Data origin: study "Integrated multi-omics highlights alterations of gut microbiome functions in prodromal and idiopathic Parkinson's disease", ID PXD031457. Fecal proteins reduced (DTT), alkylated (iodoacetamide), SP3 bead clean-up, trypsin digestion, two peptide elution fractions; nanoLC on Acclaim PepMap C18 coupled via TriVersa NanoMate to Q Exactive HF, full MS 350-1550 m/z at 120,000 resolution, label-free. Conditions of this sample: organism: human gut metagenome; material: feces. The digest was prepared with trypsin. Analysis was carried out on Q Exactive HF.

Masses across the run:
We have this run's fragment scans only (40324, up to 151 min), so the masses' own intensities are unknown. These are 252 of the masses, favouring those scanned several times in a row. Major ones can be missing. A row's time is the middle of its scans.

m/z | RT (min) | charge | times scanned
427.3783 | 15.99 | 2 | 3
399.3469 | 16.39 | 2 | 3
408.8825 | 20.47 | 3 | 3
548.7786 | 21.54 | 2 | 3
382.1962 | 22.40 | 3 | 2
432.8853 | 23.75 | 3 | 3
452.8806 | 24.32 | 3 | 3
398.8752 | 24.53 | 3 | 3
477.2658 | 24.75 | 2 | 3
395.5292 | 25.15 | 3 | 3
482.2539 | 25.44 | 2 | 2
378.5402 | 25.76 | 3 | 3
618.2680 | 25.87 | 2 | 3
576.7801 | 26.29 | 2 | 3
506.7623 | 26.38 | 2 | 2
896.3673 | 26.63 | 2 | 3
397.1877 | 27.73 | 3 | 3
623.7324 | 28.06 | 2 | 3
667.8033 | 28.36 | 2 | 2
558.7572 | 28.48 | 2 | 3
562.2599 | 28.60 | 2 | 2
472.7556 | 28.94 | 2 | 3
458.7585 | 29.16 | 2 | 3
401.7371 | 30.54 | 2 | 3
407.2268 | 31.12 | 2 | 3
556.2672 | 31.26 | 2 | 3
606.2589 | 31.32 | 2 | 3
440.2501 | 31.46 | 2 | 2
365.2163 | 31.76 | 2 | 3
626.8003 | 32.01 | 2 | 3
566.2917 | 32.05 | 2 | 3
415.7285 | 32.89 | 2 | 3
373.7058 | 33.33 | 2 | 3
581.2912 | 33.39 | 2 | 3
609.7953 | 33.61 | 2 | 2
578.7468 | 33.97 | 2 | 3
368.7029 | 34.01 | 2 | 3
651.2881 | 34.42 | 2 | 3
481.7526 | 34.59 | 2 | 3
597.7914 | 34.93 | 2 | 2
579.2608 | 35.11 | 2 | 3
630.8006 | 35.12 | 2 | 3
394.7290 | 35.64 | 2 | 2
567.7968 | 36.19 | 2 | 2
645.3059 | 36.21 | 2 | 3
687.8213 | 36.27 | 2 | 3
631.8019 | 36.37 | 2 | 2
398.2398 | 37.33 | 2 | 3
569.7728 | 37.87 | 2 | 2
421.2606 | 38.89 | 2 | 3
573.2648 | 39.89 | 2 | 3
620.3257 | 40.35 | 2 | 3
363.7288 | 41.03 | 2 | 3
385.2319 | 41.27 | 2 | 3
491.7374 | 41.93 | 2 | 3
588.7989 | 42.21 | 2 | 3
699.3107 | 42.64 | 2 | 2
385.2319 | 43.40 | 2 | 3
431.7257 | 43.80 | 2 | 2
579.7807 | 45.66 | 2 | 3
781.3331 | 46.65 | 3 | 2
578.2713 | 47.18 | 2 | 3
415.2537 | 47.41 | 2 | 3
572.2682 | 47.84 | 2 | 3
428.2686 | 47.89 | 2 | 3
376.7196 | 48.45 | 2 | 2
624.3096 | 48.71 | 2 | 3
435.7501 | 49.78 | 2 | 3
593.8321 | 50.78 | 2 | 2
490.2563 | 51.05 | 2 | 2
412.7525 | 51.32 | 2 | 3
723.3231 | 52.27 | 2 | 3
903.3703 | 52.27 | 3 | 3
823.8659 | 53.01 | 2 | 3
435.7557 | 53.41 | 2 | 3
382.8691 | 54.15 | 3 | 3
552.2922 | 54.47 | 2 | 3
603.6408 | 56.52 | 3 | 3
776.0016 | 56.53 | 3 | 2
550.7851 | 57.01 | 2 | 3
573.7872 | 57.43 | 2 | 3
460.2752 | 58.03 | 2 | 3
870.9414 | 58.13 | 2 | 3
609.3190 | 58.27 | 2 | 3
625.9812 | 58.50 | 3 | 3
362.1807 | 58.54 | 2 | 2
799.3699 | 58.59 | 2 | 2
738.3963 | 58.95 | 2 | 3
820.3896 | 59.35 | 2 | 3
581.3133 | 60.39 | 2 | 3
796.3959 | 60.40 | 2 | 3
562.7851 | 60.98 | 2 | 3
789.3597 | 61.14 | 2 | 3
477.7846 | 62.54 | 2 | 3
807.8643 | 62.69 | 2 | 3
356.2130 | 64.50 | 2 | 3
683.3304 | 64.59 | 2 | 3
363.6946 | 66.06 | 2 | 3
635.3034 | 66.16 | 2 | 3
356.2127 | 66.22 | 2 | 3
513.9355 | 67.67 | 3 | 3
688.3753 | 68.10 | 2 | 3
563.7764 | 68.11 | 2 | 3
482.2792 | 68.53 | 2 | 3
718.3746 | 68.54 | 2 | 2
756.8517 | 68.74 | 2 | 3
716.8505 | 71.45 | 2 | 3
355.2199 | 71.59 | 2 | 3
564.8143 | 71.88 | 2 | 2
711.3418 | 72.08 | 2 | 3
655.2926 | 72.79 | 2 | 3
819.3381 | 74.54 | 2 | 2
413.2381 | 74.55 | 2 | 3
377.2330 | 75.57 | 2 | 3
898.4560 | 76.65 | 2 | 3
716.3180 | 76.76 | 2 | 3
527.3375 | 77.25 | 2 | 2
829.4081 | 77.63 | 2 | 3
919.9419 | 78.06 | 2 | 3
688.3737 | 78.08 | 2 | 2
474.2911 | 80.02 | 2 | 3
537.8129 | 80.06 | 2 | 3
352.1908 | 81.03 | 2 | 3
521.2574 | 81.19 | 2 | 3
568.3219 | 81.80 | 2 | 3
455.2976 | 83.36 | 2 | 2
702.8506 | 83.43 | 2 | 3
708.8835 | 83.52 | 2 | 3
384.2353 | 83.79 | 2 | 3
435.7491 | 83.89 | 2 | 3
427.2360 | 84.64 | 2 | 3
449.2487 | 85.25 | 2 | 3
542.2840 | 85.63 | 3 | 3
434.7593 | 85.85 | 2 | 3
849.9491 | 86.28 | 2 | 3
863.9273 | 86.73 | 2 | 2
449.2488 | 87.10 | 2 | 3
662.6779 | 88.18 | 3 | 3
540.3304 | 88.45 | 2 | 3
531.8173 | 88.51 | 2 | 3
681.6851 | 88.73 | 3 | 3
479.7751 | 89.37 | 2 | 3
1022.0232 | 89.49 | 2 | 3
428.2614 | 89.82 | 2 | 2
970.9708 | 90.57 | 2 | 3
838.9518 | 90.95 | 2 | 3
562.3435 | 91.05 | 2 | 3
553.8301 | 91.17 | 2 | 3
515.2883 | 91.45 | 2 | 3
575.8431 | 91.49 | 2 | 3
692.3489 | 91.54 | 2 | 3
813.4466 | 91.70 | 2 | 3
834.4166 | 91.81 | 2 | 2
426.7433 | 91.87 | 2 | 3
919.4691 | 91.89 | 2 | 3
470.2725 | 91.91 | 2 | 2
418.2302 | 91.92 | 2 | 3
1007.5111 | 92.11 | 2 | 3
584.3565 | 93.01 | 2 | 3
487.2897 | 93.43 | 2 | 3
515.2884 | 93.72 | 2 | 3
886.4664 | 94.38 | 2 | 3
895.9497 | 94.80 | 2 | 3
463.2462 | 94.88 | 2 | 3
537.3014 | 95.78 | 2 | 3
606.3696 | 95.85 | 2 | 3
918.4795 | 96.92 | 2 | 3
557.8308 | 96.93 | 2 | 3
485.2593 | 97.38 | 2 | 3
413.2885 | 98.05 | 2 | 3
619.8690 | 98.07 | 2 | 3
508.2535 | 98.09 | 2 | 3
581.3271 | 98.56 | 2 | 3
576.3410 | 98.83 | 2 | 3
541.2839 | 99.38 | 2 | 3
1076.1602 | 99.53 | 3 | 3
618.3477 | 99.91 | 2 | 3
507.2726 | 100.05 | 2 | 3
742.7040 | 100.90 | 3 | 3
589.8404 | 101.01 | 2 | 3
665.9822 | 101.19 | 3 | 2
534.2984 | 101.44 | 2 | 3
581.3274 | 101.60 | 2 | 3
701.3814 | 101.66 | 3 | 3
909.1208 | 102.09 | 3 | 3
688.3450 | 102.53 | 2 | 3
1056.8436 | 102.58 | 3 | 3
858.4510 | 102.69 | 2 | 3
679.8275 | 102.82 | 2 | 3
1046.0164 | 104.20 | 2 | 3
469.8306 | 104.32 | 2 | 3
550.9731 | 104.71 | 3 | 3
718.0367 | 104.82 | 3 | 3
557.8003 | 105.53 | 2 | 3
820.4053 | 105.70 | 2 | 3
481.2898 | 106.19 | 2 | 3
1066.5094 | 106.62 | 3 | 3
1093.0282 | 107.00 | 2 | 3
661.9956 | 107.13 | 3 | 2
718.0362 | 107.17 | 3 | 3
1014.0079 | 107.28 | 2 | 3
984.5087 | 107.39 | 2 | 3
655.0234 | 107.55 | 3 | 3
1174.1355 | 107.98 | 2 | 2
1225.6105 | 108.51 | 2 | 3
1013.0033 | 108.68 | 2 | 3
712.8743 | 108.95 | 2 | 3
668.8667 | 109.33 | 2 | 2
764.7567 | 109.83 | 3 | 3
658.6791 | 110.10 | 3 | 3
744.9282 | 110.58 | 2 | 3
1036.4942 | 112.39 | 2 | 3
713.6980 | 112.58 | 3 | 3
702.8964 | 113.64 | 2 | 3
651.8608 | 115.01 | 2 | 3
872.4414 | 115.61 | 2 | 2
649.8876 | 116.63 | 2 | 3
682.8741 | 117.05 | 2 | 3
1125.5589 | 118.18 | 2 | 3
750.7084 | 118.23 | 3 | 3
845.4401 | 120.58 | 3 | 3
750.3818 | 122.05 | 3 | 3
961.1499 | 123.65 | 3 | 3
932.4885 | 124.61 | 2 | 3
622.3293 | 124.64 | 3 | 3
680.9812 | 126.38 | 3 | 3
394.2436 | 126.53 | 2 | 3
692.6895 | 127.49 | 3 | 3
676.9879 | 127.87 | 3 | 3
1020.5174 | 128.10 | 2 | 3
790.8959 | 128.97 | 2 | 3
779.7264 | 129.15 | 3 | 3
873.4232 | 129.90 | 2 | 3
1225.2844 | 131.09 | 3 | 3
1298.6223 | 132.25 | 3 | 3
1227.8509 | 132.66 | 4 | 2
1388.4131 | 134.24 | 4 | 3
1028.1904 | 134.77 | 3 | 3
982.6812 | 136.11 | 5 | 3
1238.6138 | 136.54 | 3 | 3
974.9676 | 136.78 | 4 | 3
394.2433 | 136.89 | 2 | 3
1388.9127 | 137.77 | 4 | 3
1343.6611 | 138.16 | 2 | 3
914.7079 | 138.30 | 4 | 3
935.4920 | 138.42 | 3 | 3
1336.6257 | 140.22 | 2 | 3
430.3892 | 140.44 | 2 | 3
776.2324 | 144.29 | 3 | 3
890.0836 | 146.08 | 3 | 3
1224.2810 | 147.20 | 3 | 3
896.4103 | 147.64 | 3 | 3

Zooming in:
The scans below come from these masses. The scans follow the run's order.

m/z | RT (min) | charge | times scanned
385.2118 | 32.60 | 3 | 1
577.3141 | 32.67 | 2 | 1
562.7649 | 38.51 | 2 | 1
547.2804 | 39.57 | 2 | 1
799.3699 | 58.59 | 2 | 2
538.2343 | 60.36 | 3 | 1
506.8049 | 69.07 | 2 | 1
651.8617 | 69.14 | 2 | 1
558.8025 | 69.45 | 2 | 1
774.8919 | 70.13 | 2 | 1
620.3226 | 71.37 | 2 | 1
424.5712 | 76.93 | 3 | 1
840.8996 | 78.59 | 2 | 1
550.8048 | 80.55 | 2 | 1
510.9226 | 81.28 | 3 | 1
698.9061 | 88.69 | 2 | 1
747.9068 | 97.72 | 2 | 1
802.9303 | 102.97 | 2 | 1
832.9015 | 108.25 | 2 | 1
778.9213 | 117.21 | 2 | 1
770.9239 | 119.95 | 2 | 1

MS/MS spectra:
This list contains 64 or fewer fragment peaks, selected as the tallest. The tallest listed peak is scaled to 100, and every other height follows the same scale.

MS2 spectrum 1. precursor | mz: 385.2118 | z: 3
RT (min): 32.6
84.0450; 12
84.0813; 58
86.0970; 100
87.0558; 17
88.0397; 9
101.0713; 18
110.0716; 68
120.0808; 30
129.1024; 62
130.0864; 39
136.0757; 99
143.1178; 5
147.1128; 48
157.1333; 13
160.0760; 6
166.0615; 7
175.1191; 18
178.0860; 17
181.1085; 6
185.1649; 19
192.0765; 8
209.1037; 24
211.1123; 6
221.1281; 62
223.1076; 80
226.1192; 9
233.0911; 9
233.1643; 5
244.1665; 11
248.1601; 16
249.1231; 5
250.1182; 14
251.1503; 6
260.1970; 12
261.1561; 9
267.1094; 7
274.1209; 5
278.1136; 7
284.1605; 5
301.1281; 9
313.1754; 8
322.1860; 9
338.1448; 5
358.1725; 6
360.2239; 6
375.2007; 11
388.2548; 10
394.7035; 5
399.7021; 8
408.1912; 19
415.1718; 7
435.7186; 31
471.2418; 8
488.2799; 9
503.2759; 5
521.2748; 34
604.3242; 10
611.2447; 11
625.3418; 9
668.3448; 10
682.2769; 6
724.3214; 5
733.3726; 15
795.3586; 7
Labelled peaks: {"147.1128": "y1", "260.1970": "y2", "388.2548": "y4", "604.3242": "y6", "733.3726": "y7", "435.7186": "y8(2+)", "471.2418": "y9(2+)", "129.1024": "y1-H2O", "130.0864": "y1-NH3", "185.1649": "a2", "322.1860": "internal LAH", "338.1448": "internal AHE", "84.0450": "Imm-E-H2O", "84.0813": "Imm-K-NH3", "86.0970": "Imm-L/I", "88.0397": "Imm-D", "110.0716": "Imm-H"}
Assignment: VLAHETDGALK
Conf.: high
Not ruled out: none

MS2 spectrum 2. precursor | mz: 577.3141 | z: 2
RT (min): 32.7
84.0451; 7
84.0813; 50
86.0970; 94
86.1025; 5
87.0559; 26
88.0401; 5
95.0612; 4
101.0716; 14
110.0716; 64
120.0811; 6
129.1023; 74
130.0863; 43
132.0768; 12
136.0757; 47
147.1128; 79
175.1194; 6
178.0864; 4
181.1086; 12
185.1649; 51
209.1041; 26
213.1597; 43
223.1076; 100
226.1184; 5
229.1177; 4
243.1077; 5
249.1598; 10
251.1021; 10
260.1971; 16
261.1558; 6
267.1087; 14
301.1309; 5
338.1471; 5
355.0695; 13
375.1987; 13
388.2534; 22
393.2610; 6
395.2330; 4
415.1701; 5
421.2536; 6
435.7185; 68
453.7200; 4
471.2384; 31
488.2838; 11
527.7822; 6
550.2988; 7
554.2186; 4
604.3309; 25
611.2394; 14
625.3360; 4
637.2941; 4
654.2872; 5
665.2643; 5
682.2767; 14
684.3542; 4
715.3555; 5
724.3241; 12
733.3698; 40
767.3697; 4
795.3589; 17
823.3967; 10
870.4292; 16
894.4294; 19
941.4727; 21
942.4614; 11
Same neutral mass as scan 1, at another charge and at about the same time. The peaks in common include that scan's y1, y2, y4, y6, y7, y8(2+) and y9(2+).
Labelled peaks: {"147.1128": "y1", "260.1971": "y2", "388.2534": "y4", "604.3309": "y6", "733.3698": "y7", "870.4292": "y8", "435.7185": "y8(2+)", "941.4727": "y9", "471.2384": "y9(2+)", "527.7822": "y10(2+)", "213.1597": "b2", "421.2536": "b4", "550.2988": "b5", "823.3967": "b8", "894.4294": "b9", "129.1023": "y1-H2O", "130.0863": "y1-NH3", "715.3555": "y7-H2O", "185.1649": "a2", "393.2610": "a4", "181.1086": "internal AH-CO", "209.1041": "internal AH", "267.1087": "internal HE", "338.1471": "internal AHE", "84.0451": "Imm-E-H2O", "84.0813": "Imm-K-NH3", "86.0970": "Imm-L/I", "88.0401": "Imm-D", "110.0716": "Imm-H", "942.4614": "y9+i"}
Assignment: VLAHETDGALK
Conf.: high
Not ruled out: none

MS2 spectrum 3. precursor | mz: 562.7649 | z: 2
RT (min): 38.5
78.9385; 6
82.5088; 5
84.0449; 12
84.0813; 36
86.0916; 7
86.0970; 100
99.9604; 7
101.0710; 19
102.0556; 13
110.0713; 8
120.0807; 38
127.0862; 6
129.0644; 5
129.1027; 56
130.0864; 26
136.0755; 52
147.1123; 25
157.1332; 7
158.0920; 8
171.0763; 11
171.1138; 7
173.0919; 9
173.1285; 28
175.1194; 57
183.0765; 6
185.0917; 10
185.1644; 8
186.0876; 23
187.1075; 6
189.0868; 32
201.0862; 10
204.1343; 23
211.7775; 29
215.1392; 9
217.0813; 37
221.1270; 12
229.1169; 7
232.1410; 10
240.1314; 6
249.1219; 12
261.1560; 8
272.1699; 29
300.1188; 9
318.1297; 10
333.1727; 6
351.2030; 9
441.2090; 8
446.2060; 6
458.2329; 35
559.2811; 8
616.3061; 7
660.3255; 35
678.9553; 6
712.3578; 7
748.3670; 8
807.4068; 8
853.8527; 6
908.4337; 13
Labelled peaks: {"175.1194": "y1", "232.1410": "y2", "458.2329": "y4", "559.2811": "y5", "660.3255": "y6", "807.4068": "y7", "908.4337": "y8", "217.0813": "b2", "318.1297": "b3", "158.0920": "y1-NH3", "441.2090": "y4-NH3", "446.2060": "y8-NH3(2+)", "300.1188": "b3-H2O", "189.0868": "a2", "84.0449": "Imm-E-H2O", "102.0556": "Imm-E", "120.0807": "Imm-F"}
Assignment: SETFTTPEGR
Conf.: high
Not ruled out: none

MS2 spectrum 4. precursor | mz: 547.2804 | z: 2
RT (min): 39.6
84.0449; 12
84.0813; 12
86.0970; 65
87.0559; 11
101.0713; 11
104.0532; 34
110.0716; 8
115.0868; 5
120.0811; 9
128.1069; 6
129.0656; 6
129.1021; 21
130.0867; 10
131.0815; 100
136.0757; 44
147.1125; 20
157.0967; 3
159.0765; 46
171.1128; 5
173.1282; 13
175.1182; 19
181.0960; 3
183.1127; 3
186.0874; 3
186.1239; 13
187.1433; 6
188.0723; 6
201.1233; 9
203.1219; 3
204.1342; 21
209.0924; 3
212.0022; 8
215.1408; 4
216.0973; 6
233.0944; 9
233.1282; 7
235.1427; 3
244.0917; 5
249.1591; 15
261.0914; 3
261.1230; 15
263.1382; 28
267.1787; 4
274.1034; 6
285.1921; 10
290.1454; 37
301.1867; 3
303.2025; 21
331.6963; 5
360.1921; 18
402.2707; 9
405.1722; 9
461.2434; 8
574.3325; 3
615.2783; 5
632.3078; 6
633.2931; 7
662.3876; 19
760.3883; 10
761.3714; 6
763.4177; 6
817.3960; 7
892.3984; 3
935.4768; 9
Labelled peaks: {"147.1125": "y1", "204.1342": "y2", "303.2025": "y3", "402.2707": "y4", "662.3876": "y6", "331.6963": "y6(2+)", "935.4768": "y9", "159.0765": "b2", "216.0973": "b3", "129.1021": "y1-H2O", "130.0867": "y1-NH3", "186.1239": "y2-H2O", "285.1921": "y3-H2O", "131.0815": "a2", "244.0917": "internal AGD", "274.1034": "internal GDT", "360.1921": "internal PYV", "461.2434": "internal TPYV", "84.0813": "Imm-K-NH3", "136.0757": "Imm-Y"}
Assignment: SAGDTPYVVGK
Conf.: high
Not ruled out: none

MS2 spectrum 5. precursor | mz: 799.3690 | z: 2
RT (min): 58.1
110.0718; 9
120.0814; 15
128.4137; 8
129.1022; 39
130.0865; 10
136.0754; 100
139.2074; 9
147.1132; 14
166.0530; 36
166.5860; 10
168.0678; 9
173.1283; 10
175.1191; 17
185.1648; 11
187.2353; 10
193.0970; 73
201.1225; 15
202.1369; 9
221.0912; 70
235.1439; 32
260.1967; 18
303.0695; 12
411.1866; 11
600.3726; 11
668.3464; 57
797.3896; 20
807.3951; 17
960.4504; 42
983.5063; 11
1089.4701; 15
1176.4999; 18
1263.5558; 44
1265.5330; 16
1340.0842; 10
Labelled peaks: {"175.1191": "y1", "668.3464": "y6", "797.3896": "y7", "960.4504": "y8", "1263.5558": "y11", "221.0912": "b2", "193.0970": "a2", "173.1283": "internal LS-CO", "201.1225": "internal LS", "110.0718": "Imm-H", "136.0754": "Imm-Y"}
Assignment: GYLSSEYEGGEHLR at M+1
Conf.: high
Not ruled out: none

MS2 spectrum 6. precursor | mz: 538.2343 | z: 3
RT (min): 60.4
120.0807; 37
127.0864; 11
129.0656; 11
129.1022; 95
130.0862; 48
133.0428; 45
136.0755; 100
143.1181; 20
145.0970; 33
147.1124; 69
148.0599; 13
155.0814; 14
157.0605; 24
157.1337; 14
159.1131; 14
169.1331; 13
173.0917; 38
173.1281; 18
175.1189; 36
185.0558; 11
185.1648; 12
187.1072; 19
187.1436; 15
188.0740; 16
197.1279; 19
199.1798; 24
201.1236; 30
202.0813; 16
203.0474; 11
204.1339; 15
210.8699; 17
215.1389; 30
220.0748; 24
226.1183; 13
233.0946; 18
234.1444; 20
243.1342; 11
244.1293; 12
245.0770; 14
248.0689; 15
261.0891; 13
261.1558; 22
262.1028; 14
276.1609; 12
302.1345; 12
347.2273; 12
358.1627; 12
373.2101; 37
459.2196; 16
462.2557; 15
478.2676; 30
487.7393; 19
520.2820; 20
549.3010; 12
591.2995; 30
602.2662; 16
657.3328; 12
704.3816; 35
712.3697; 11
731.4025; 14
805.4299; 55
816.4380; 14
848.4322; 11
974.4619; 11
Labelled peaks: {"147.1124": "y1", "276.1609": "y2", "373.2101": "y3", "187.1072": "y3(2+)", "520.2820": "y4", "657.3328": "y5", "459.2196": "y7(2+)", "974.4619": "y8", "487.7393": "y8(2+)", "248.0689": "b2", "129.1022": "y1-H2O", "130.0862": "y1-NH3", "133.0428": "a1", "220.0748": "a2", "120.0807": "Imm-F", "136.0755": "Imm-Y"}
Assignment: C(cam)SNNYGPYHFPEK
Conf.: high
Not ruled out: none

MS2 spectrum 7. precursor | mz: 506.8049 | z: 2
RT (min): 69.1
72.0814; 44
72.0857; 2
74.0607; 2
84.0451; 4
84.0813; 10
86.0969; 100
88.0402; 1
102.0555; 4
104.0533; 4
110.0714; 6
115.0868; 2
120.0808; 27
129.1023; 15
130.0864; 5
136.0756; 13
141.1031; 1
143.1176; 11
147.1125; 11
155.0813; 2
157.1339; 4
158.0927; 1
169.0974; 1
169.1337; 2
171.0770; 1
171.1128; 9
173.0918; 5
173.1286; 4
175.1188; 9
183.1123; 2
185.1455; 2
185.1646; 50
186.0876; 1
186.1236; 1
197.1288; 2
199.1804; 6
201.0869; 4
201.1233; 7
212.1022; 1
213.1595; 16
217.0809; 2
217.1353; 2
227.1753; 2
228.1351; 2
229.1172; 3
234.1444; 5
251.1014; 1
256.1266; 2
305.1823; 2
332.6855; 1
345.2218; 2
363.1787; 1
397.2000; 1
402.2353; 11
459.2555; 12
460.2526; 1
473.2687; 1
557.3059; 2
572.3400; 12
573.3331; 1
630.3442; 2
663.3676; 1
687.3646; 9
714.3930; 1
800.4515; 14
Labelled peaks: {"147.1125": "y1", "234.1444": "y2", "305.1823": "y3", "402.2353": "y4", "459.2555": "y5", "572.3400": "y6", "687.3646": "y7", "800.4515": "y8", "213.1595": "b2", "129.1023": "y1-H2O", "130.0864": "y1-NH3", "185.1646": "a2", "141.1031": "internal PA-CO", "143.1176": "internal LG-CO", "155.0813": "internal GP", "169.0974": "internal PA", "171.1128": "internal LG", "199.1804": "internal IL-CO", "201.1233": "internal LD-CO", "227.1753": "internal IL", "229.1172": "internal LD", "256.1266": "internal PAS", "72.0814": "Imm-V", "84.0813": "Imm-K-NH3", "86.0969": "Imm-L/I", "88.0402": "Imm-D", "460.2526": "y5+i"}
Assignment: VILDLGPASK
Conf.: high
Not ruled out: none

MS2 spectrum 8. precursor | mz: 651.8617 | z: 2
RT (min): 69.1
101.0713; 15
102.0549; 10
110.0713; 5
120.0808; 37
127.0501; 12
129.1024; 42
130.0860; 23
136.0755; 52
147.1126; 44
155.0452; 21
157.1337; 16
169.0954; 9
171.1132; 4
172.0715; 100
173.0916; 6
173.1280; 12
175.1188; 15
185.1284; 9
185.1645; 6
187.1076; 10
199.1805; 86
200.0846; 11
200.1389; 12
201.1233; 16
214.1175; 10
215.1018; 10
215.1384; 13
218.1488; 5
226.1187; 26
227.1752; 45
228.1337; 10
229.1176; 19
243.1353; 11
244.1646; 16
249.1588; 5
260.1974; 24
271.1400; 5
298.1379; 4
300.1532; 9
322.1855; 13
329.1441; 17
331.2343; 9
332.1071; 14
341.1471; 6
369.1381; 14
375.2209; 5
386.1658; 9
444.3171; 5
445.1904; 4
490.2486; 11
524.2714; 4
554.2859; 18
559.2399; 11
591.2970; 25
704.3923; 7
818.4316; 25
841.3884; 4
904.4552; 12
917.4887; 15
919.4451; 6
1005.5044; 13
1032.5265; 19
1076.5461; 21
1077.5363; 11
Labelled peaks: {"147.1126": "y1", "218.1488": "y2", "331.2343": "y3", "444.3171": "y4", "904.4552": "y8", "1005.5044": "y9", "1076.5461": "y10", "227.1752": "b2", "129.1024": "y1-H2O", "130.0860": "y1-NH3", "200.1389": "y2-H2O", "201.1233": "y2-NH3", "841.3884": "b8-H2O", "199.1805": "a2", "332.1071": "internal SDE", "102.0549": "Imm-E", "1077.5363": "y10+i"}
Assignment: ILATSDEELLAK
Conf.: high
Not ruled out: none

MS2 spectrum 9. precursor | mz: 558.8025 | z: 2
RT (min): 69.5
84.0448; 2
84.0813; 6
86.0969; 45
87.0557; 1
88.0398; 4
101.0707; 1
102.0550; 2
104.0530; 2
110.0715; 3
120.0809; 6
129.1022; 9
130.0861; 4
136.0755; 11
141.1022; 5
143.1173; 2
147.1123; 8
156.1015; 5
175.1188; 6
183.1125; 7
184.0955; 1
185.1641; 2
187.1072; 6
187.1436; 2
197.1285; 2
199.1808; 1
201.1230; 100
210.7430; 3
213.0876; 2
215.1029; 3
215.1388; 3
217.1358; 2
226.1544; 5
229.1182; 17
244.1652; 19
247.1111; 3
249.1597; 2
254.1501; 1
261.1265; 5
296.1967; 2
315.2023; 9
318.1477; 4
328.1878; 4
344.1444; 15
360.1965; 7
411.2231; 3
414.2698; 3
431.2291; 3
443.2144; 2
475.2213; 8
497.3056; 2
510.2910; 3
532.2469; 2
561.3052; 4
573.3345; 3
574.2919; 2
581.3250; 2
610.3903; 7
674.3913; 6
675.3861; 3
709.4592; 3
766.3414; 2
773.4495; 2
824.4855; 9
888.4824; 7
Labelled peaks: {"147.1123": "y1", "244.1652": "y2", "315.2023": "y3", "414.2698": "y4", "561.3052": "y5", "674.3913": "y6", "888.4824": "y8", "229.1182": "b2", "344.1444": "b3", "443.2144": "b4", "129.1022": "y1-H2O", "130.0861": "y1-NH3", "226.1544": "y2-H2O", "497.3056": "y5-CH4SO", "610.3903": "y6-CH4SO", "709.4592": "y7-CH4SO", "824.4855": "y8-CH4SO", "88.0398": "a1", "201.1230": "a2", "187.1072": "internal DV-CO", "215.1029": "internal DV", "247.1111": "internal M(ox)V", "261.1265": "internal IM(ox)", "318.1477": "internal M(ox)VA", "328.1878": "internal IDV", "360.1965": "internal VIM(ox)", "431.2291": "internal IM(ox)VA", "475.2213": "internal DVIM(ox)", "84.0813": "Imm-K-NH3", "86.0969": "Imm-L/I", "104.0530": "Imm-M", "675.3861": "y6+i"}
Assignment: DIDVIM(ox)VAPK
Conf.: high
Not ruled out: none

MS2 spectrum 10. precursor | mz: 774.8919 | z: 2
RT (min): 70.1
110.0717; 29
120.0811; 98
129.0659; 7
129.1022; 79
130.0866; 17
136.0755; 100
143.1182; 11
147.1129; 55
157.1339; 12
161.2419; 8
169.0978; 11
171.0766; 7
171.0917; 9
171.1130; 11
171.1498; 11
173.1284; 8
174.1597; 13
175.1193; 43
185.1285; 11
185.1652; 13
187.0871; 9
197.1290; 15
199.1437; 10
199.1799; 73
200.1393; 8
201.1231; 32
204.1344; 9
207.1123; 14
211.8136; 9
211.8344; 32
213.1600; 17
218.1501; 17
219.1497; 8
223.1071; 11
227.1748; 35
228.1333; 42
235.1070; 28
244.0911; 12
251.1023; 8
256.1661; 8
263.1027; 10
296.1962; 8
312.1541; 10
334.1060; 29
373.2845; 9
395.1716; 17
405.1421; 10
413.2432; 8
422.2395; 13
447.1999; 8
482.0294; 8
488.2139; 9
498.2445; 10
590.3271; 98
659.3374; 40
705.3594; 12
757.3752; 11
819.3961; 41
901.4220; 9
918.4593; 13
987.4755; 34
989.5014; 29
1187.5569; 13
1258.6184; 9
Labelled peaks: {"147.1129": "y1", "218.1501": "y2", "422.2395": "y4", "590.3271": "y6", "705.3594": "y7", "819.3961": "y8", "918.4593": "y9", "989.5014": "y10", "227.1748": "b2", "413.2432": "b4", "129.1022": "y1-H2O", "130.0866": "y1-NH3", "200.1393": "y2-H2O", "201.1231": "y2-NH3", "1187.5569": "y12-CH4SO", "1258.6184": "y13-CH4SO", "199.1799": "a2", "334.1060": "internal ADM(ox)", "405.1421": "internal ADM(ox)A", "120.0811": "Imm-F"}
Assignment: ILADM(ox)AVNDPAGFAK
Conf.: high
Not ruled out: none

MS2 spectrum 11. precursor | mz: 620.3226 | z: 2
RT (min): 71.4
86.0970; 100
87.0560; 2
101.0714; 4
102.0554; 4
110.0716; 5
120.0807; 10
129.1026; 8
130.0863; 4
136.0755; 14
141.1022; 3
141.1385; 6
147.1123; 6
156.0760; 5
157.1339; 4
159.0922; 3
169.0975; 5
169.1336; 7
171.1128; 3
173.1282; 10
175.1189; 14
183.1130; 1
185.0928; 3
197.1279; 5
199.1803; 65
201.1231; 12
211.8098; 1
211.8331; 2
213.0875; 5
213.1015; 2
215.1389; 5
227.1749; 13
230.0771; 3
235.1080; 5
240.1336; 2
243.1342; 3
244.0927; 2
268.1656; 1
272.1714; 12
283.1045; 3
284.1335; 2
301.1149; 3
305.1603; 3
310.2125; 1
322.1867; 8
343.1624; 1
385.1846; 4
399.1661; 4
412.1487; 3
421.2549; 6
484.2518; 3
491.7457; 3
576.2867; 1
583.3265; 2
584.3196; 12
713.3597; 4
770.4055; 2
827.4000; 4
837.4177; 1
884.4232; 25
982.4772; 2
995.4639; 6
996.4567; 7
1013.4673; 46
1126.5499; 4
Labelled peaks: {"175.1189": "y1", "322.1867": "y2", "421.2549": "y3", "584.3196": "y4", "713.3597": "y5", "827.4000": "y6", "884.4232": "y7", "1013.4673": "y8", "1126.5499": "y9", "227.1749": "b2", "305.1603": "y2-NH3", "995.4639": "y8-H2O", "199.1803": "a2", "215.1389": "internal LE-CO", "243.1342": "internal LE", "244.0927": "internal NE", "283.1045": "internal EGN-H2O", "301.1149": "internal EGN", "86.0970": "Imm-L/I", "87.0560": "Imm-N", "102.0554": "Imm-E", "120.0807": "Imm-F", "136.0755": "Imm-Y", "996.4567": "y8-H2O+i"}
Assignment: LLEGNEYVFR
Conf.: high
Not ruled out: none

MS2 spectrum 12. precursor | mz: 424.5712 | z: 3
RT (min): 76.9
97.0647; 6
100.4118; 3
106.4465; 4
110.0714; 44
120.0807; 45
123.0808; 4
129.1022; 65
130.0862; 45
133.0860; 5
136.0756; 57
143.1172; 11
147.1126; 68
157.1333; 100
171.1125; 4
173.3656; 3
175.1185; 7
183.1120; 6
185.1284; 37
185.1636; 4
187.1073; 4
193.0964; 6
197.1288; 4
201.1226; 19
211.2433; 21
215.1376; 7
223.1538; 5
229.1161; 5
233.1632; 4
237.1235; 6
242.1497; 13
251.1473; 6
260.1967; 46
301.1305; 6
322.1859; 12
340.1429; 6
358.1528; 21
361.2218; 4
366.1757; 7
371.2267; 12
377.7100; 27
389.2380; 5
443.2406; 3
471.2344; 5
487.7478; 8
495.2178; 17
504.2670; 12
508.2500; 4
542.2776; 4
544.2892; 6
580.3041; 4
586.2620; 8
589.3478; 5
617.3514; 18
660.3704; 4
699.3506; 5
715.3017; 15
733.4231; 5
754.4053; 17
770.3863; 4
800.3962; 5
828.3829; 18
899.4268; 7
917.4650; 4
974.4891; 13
Labelled peaks: {"147.1126": "y1", "260.1967": "y2", "389.2380": "y3", "504.2670": "y4", "617.3514": "y5", "754.4053": "y6", "377.7100": "y6(2+)", "917.4650": "y7", "974.4891": "y8", "487.7478": "y8(2+)", "544.2892": "y9(2+)", "185.1284": "b2", "129.1022": "y1-H2O", "130.0862": "y1-NH3", "371.2267": "y3-H2O", "157.1333": "a2", "143.1172": "internal LG-CO", "171.1125": "internal LG", "201.1226": "internal LD-CO", "223.1538": "internal HL-CO", "229.1161": "internal LD", "242.1497": "internal ALG", "251.1473": "internal HL", "301.1305": "internal YH", "358.1528": "internal GYH", "366.1757": "internal HLD", "471.2344": "internal LGYH", "495.2178": "internal HLDE", "110.0714": "Imm-H", "136.0756": "Imm-Y"}
Assignment: IALGYHLDEIK
Conf.: high
Not ruled out: none

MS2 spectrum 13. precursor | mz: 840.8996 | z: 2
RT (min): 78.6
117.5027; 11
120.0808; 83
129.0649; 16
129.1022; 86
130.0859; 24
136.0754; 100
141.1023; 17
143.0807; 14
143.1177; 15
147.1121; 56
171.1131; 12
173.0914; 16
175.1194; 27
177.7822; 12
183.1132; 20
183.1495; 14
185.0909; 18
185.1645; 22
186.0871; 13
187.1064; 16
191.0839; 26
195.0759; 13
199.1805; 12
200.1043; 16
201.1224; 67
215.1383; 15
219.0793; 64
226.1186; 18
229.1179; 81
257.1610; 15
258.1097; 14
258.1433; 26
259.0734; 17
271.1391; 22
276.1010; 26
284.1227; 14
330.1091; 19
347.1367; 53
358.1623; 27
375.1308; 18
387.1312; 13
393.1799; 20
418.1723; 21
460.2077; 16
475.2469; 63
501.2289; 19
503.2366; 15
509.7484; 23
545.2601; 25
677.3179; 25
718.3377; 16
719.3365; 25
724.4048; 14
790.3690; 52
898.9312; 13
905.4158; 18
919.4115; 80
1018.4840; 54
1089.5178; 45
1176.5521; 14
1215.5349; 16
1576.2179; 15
Labelled peaks: {"393.1799": "y4", "257.1610": "b2", "501.2289": "b4", "719.3365": "b6", "790.3690": "b7", "919.4115": "b8", "460.2077": "b8(2+)", "1018.4840": "b9", "509.7484": "b9(2+)", "1089.5178": "b10", "545.2601": "b10(2+)", "718.3377": "b13(2+)", "271.1391": "internal AAQ", "276.1010": "internal M(ox)AG", "347.1367": "internal AQM(ox)", "418.1723": "internal AAQM(ox)", "120.0808": "Imm-F"}
Assignment: KQEDFAAEVAAQM(ox)AGV
Conf.: high
Not ruled out: none

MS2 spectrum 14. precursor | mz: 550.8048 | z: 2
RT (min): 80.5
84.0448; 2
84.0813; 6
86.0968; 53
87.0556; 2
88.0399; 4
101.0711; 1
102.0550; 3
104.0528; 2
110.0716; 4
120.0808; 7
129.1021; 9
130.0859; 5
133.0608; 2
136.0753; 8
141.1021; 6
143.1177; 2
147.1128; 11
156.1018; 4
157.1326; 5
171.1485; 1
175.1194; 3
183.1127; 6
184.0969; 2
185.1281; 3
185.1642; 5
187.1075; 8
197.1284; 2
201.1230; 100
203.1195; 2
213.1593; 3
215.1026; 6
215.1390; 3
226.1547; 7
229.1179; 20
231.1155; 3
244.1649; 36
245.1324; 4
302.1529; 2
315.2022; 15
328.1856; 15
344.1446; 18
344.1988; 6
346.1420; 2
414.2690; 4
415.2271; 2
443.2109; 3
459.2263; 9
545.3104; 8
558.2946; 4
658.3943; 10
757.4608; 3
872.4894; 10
Against scan 9, the neutral mass is about 16.00 Da lighter. Recurring here: scan 9's b2, b3, b4, y1, y2, y3 and y4. Shifted by that mass: scan 9's y5 to 545.3104, y6 to 658.3943, y8 to 872.4894.
Labelled peaks: {"147.1128": "y1", "244.1649": "y2", "315.2022": "y3", "414.2690": "y4", "545.3104": "y5", "658.3943": "y6", "757.4608": "y7", "872.4894": "y8", "229.1179": "b2", "344.1446": "b3", "443.2109": "b4", "129.1021": "y1-H2O", "130.0859": "y1-NH3", "226.1547": "y2-H2O", "88.0399": "a1", "201.1230": "a2", "185.1642": "internal VI-CO", "187.1075": "internal DV-CO", "203.1195": "internal MV-CO", "213.1593": "internal VI", "215.1026": "internal DV", "231.1155": "internal MV", "245.1324": "internal IM", "302.1529": "internal MVA", "328.1856": "internal IDV", "344.1988": "internal VIM", "459.2263": "internal DVIM", "84.0813": "Imm-K-NH3", "86.0968": "Imm-L/I", "104.0528": "Imm-M"}
Assignment: DIDVIMVAPK
Conf.: high
Not ruled out: none

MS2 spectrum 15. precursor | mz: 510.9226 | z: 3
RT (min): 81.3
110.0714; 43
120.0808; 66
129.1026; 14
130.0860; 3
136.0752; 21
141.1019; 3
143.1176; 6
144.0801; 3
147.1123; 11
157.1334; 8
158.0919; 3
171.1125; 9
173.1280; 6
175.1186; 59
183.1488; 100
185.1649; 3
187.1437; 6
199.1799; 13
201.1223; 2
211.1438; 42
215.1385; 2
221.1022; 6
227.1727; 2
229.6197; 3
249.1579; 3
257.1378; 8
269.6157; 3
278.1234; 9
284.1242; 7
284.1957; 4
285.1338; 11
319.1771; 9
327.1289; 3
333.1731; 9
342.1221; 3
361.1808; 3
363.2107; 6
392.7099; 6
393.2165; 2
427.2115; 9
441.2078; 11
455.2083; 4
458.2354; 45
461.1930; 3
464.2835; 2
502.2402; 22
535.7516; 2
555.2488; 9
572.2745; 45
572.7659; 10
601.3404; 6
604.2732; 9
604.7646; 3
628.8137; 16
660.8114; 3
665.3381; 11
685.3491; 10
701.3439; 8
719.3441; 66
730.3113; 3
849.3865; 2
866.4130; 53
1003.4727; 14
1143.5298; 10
Labelled peaks: {"175.1186": "y1", "361.1808": "y3", "458.2354": "y4", "229.6197": "y4(2+)", "572.2745": "y5", "719.3441": "y6", "866.4130": "y7", "1003.4727": "y8", "502.2402": "y8(2+)", "604.2732": "y10(2+)", "660.8114": "y11(2+)", "211.1438": "b2", "665.3381": "b6", "333.1731": "b6(2+)", "158.0919": "y1-NH3", "441.2078": "y4-NH3", "555.2488": "y5-NH3", "701.3439": "y6-H2O", "849.3865": "y7-NH3", "1143.5298": "y10-CH4SO", "628.8137": "y11-CH4SO(2+)", "464.2835": "b5-CH4SO", "601.3404": "b6-CH4SO", "183.1488": "a2", "143.1176": "internal IG-CO", "171.1125": "internal IG", "199.1799": "internal LI-CO", "227.1727": "internal LI", "257.1378": "internal HF-CO", "284.1242": "internal PAD", "284.1957": "internal LIG", "285.1338": "internal HF", "342.1221": "internal GM(ox)H", "455.2083": "internal IGM(ox)H", "110.0714": "Imm-H", "120.0808": "Imm-F", "604.7646": "y10(2+)+i"}
Assignment: PLIGM(ox)HFFNPADR
Conf.: high
Not ruled out: none

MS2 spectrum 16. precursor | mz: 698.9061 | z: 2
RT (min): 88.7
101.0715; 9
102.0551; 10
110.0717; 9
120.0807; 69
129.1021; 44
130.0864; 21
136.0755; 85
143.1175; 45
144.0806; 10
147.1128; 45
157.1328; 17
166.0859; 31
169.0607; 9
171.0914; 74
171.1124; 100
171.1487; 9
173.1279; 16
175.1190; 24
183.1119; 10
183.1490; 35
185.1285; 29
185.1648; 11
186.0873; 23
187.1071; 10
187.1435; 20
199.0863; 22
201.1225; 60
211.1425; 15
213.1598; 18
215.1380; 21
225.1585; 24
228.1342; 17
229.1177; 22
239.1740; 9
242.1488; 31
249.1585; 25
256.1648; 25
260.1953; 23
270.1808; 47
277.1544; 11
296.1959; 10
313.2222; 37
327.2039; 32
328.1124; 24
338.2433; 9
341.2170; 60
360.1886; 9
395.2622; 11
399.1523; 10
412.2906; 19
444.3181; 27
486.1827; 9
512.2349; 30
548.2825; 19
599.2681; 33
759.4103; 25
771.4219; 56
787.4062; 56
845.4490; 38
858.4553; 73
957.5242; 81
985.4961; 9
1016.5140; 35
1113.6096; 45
Labelled peaks: {"147.1128": "y1", "260.1953": "y2", "444.3181": "y4", "771.4219": "y7", "858.4553": "y8", "957.5242": "y9", "1113.6096": "y11", "171.1124": "b2", "341.2170": "b4", "129.1021": "y1-H2O", "130.0864": "y1-NH3", "143.1175": "a2", "313.2222": "a4", "242.1488": "internal ALG", "256.1648": "internal GVV", "270.1808": "internal LGV", "328.1124": "internal PDD", "399.1523": "internal PDDA", "512.2349": "internal PDDAL"}
Assignment: VALGVVSPDDALIK
Conf.: high
Not ruled out: none

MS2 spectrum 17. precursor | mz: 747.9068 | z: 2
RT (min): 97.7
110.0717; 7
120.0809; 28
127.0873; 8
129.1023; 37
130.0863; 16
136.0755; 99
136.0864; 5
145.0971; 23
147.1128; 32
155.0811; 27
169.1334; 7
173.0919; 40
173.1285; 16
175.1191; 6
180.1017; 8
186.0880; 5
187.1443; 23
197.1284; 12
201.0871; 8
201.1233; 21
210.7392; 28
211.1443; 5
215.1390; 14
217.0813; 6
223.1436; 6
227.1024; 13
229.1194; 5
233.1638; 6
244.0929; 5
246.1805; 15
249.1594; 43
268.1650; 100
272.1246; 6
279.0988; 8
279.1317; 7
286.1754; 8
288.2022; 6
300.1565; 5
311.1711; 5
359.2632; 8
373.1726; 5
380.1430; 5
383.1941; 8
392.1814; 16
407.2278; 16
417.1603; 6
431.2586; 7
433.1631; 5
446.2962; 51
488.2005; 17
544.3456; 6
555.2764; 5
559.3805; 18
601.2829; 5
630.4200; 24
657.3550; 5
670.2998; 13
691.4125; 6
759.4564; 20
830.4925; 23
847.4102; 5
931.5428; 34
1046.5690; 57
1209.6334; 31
Labelled peaks: {"147.1128": "y1", "246.1805": "y2", "359.2632": "y3", "446.2962": "y4", "559.3805": "y5", "630.4200": "y6", "759.4564": "y7", "830.4925": "y8", "931.5428": "y9", "1046.5690": "y10", "1209.6334": "y11", "173.0919": "b2", "286.1754": "b3", "129.1023": "y1-H2O", "130.0863": "y1-NH3", "155.0811": "b2-H2O", "268.1650": "b3-H2O", "145.0971": "a2", "173.1285": "internal IS-CO", "187.1443": "internal TL-CO", "197.1284": "internal TL-H2O", "201.0871": "internal AE", "201.1233": "internal IS", "215.1390": "internal TL", "217.0813": "internal DT", "272.1246": "internal AEA", "279.0988": "internal YD", "373.1726": "internal TAEA", "380.1430": "internal YDT", "392.1814": "internal LYD", "417.1603": "internal DTAE", "136.0755": "Imm-Y"}
Assignment: ATLYDTAEAISLVK
Conf.: high
Not ruled out: none

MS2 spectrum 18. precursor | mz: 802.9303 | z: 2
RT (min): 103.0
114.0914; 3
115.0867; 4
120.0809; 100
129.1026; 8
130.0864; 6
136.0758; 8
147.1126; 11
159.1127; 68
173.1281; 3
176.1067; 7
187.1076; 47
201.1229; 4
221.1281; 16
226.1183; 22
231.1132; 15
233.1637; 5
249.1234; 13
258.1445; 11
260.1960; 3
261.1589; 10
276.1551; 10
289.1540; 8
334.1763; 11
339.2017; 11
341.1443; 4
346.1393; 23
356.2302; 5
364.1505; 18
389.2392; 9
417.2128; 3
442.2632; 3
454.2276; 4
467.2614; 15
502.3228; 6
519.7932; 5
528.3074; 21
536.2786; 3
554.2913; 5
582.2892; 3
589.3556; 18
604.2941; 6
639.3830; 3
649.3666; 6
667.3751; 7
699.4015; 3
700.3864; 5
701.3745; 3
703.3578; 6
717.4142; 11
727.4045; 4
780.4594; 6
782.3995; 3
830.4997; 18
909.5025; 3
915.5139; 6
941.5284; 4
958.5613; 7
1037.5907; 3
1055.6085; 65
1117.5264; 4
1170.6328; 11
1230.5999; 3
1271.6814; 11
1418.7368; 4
Labelled peaks: {"147.1126": "y1", "276.1551": "y2", "389.2392": "y3", "502.3228": "y4", "589.3556": "y5", "717.4142": "y6", "830.4997": "y7", "958.5613": "y8", "1055.6085": "y9", "528.3074": "y9(2+)", "1170.6328": "y10", "1271.6814": "y11", "187.1076": "b2", "334.1763": "b3", "129.1026": "y1-H2O", "130.0864": "y1-NH3", "258.1445": "y2-H2O", "699.4015": "y6-H2O", "700.3864": "y6-NH3", "941.5284": "y8-NH3", "1037.5907": "y9-H2O", "519.7932": "y9-NH3(2+)", "417.2128": "b4-H2O", "159.1127": "a2", "173.1281": "internal SI-CO", "201.1229": "internal SI", "221.1281": "internal FT-CO", "226.1183": "internal PQ", "231.1132": "internal FT-H2O", "249.1234": "internal FT", "339.2017": "internal PQL", "341.1443": "internal DPQ", "346.1393": "internal FTD-H2O", "364.1505": "internal FTD", "442.2632": "internal LQSI", "454.2276": "internal DPQL", "467.2614": "internal PQLQ", "554.2913": "internal PQLQS", "667.3751": "internal PQLQSI", "120.0809": "Imm-F"}
Assignment: SVFTDPQLQSIIEK
Conf.: low
Not ruled out: SVFTDPQLQSLIEK (low)
The I/L forms fit the peaks equally well.

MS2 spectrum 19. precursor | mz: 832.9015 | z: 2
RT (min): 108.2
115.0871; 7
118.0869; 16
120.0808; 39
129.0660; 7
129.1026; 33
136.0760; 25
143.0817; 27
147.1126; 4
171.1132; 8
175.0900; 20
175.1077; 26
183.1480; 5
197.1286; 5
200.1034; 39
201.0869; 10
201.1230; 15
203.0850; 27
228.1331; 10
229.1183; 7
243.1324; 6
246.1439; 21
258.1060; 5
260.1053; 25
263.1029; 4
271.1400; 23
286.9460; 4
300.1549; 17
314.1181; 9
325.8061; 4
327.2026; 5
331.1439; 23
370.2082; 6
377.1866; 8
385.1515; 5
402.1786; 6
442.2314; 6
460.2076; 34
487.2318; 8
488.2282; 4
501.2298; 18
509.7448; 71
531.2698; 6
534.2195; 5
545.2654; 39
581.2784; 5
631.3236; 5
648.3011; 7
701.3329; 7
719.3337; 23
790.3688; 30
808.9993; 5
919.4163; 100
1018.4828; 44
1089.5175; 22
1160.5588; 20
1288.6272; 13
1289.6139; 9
Against scan 13, the neutral mass is about 16.00 Da lighter. The peaks in common include scan 13's b6, b7, b8, b8(2+), b9, b9(2+), b10 and b10(2+). Shifted by that mass: that scan's y4 to 377.1866.
Labelled peaks: {"118.0869": "y1", "175.1077": "y2", "246.1439": "y3", "377.1866": "y4", "501.2298": "b4", "648.3011": "b5", "719.3337": "b6", "790.3688": "b7", "919.4163": "b8", "460.2076": "b8(2+)", "1018.4828": "b9", "509.7448": "b9(2+)", "1089.5175": "b10", "545.2654": "b10(2+)", "1160.5588": "b11", "1288.6272": "b12", "228.1331": "y3-H2O", "701.3329": "b6-H2O", "115.0871": "internal AA-CO", "129.0660": "internal AG", "143.0817": "internal AA", "171.1132": "internal VA", "175.0900": "internal MA-CO", "200.1034": "internal AQ", "201.0869": "internal AE", "201.1230": "internal EV-CO", "203.0850": "internal MA", "229.1183": "internal EV", "258.1060": "internal QE", "260.1053": "internal QM", "263.1029": "internal DF", "271.1400": "internal AAQ", "300.1549": "internal AEV", "331.1439": "internal AQM", "370.2082": "internal VAAQ", "402.1786": "internal AAQM", "120.0808": "Imm-F", "1289.6139": "b12+i"}
Assignment: KQEDFAAEVAAQMAGV
Conf.: high
Not ruled out: none

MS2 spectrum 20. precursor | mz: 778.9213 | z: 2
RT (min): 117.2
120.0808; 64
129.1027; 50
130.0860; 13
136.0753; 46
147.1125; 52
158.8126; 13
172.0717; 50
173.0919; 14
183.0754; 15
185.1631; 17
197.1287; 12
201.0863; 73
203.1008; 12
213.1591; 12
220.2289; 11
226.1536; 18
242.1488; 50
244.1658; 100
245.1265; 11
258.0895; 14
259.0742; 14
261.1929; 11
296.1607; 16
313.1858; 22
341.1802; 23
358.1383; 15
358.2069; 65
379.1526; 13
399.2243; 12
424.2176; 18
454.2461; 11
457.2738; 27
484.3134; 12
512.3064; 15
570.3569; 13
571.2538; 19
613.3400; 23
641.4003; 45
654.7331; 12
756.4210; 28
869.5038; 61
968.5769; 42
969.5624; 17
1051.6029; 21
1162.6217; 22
Labelled peaks: {"147.1125": "y1", "244.1658": "y2", "358.2069": "y3", "457.2738": "y4", "570.3569": "y5", "641.4003": "y6", "756.4210": "y7", "869.5038": "y8", "968.5769": "y9", "201.0863": "b2", "129.1027": "y1-H2O", "130.0860": "y1-NH3", "226.1536": "y2-H2O", "341.1802": "y3-NH3", "1051.6029": "y10-CH4SO", "613.3400": "y11-H2O(2+)", "183.0754": "b2-H2O", "296.1607": "b3-H2O", "424.2176": "b4-H2O", "571.2538": "b5-H2O", "173.0919": "a2", "185.1631": "internal VL-CO", "213.1591": "internal VL", "242.1488": "internal IQ", "313.1858": "internal AIQ", "399.2243": "internal VLDA"}
Assignment: EAIQM(ox)VLDALVNPK
Conf.: high
Not ruled out: none

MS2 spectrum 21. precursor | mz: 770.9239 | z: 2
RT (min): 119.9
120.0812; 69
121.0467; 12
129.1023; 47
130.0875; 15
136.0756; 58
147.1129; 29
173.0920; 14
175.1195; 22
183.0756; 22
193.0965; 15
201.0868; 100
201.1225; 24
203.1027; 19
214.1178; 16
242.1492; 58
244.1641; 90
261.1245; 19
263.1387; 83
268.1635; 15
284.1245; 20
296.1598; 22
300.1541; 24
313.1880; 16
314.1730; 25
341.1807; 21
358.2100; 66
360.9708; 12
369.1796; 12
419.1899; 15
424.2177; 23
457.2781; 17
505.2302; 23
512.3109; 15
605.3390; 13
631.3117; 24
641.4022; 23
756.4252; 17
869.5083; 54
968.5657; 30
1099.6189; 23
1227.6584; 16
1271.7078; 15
Compared with scan 20, this peptide measures about 15.99 Da lighter. Shared peaks include scan 20's y1, y2, y3, y4, y6, y7, y8 and y9.
Labelled peaks: {"147.1129": "y1", "244.1641": "y2", "358.2100": "y3", "457.2781": "y4", "641.4022": "y6", "756.4252": "y7", "869.5083": "y8", "968.5657": "y9", "1099.6189": "y10", "1227.6584": "y11", "201.0868": "b2", "314.1730": "b3", "129.1023": "y1-H2O", "130.0875": "y1-NH3", "341.1807": "y3-NH3", "605.3390": "y11-H2O(2+)", "183.0756": "b2-H2O", "296.1598": "b3-H2O", "424.2177": "b4-H2O", "173.0920": "a2", "214.1178": "internal VN", "242.1492": "internal IQ", "300.1541": "internal LDA", "313.1880": "internal AIQ"}
Assignment: EAIQMVLDALVNPK
Conf.: high
Not ruled out: none

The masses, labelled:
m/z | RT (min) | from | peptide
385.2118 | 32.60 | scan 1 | VLAHETDGALK
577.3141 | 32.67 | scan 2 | VLAHETDGALK
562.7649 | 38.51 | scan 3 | SETFTTPEGR
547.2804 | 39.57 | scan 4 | SAGDTPYVVGK
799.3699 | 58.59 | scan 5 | GYLSSEYEGGEHLR at M+1
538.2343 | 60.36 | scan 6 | C(cam)SNNYGPYHFPEK
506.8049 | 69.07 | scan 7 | VILDLGPASK
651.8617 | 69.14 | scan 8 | ILATSDEELLAK
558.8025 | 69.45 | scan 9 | DIDVIM(ox)VAPK
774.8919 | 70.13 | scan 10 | ILADM(ox)AVNDPAGFAK
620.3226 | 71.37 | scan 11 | LLEGNEYVFR
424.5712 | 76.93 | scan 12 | IALGYHLDEIK
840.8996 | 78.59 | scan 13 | KQEDFAAEVAAQM(ox)AGV
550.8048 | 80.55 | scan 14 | DIDVIMVAPK
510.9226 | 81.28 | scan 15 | PLIGM(ox)HFFNPADR
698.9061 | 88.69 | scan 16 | VALGVVSPDDALIK
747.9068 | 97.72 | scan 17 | ATLYDTAEAISLVK
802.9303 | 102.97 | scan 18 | SVFTDPQLQSIIEK (I or L uncertain)
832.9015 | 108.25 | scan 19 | KQEDFAAEVAAQMAGV
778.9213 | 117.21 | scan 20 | EAIQM(ox)VLDALVNPK
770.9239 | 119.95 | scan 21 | EAIQMVLDALVNPK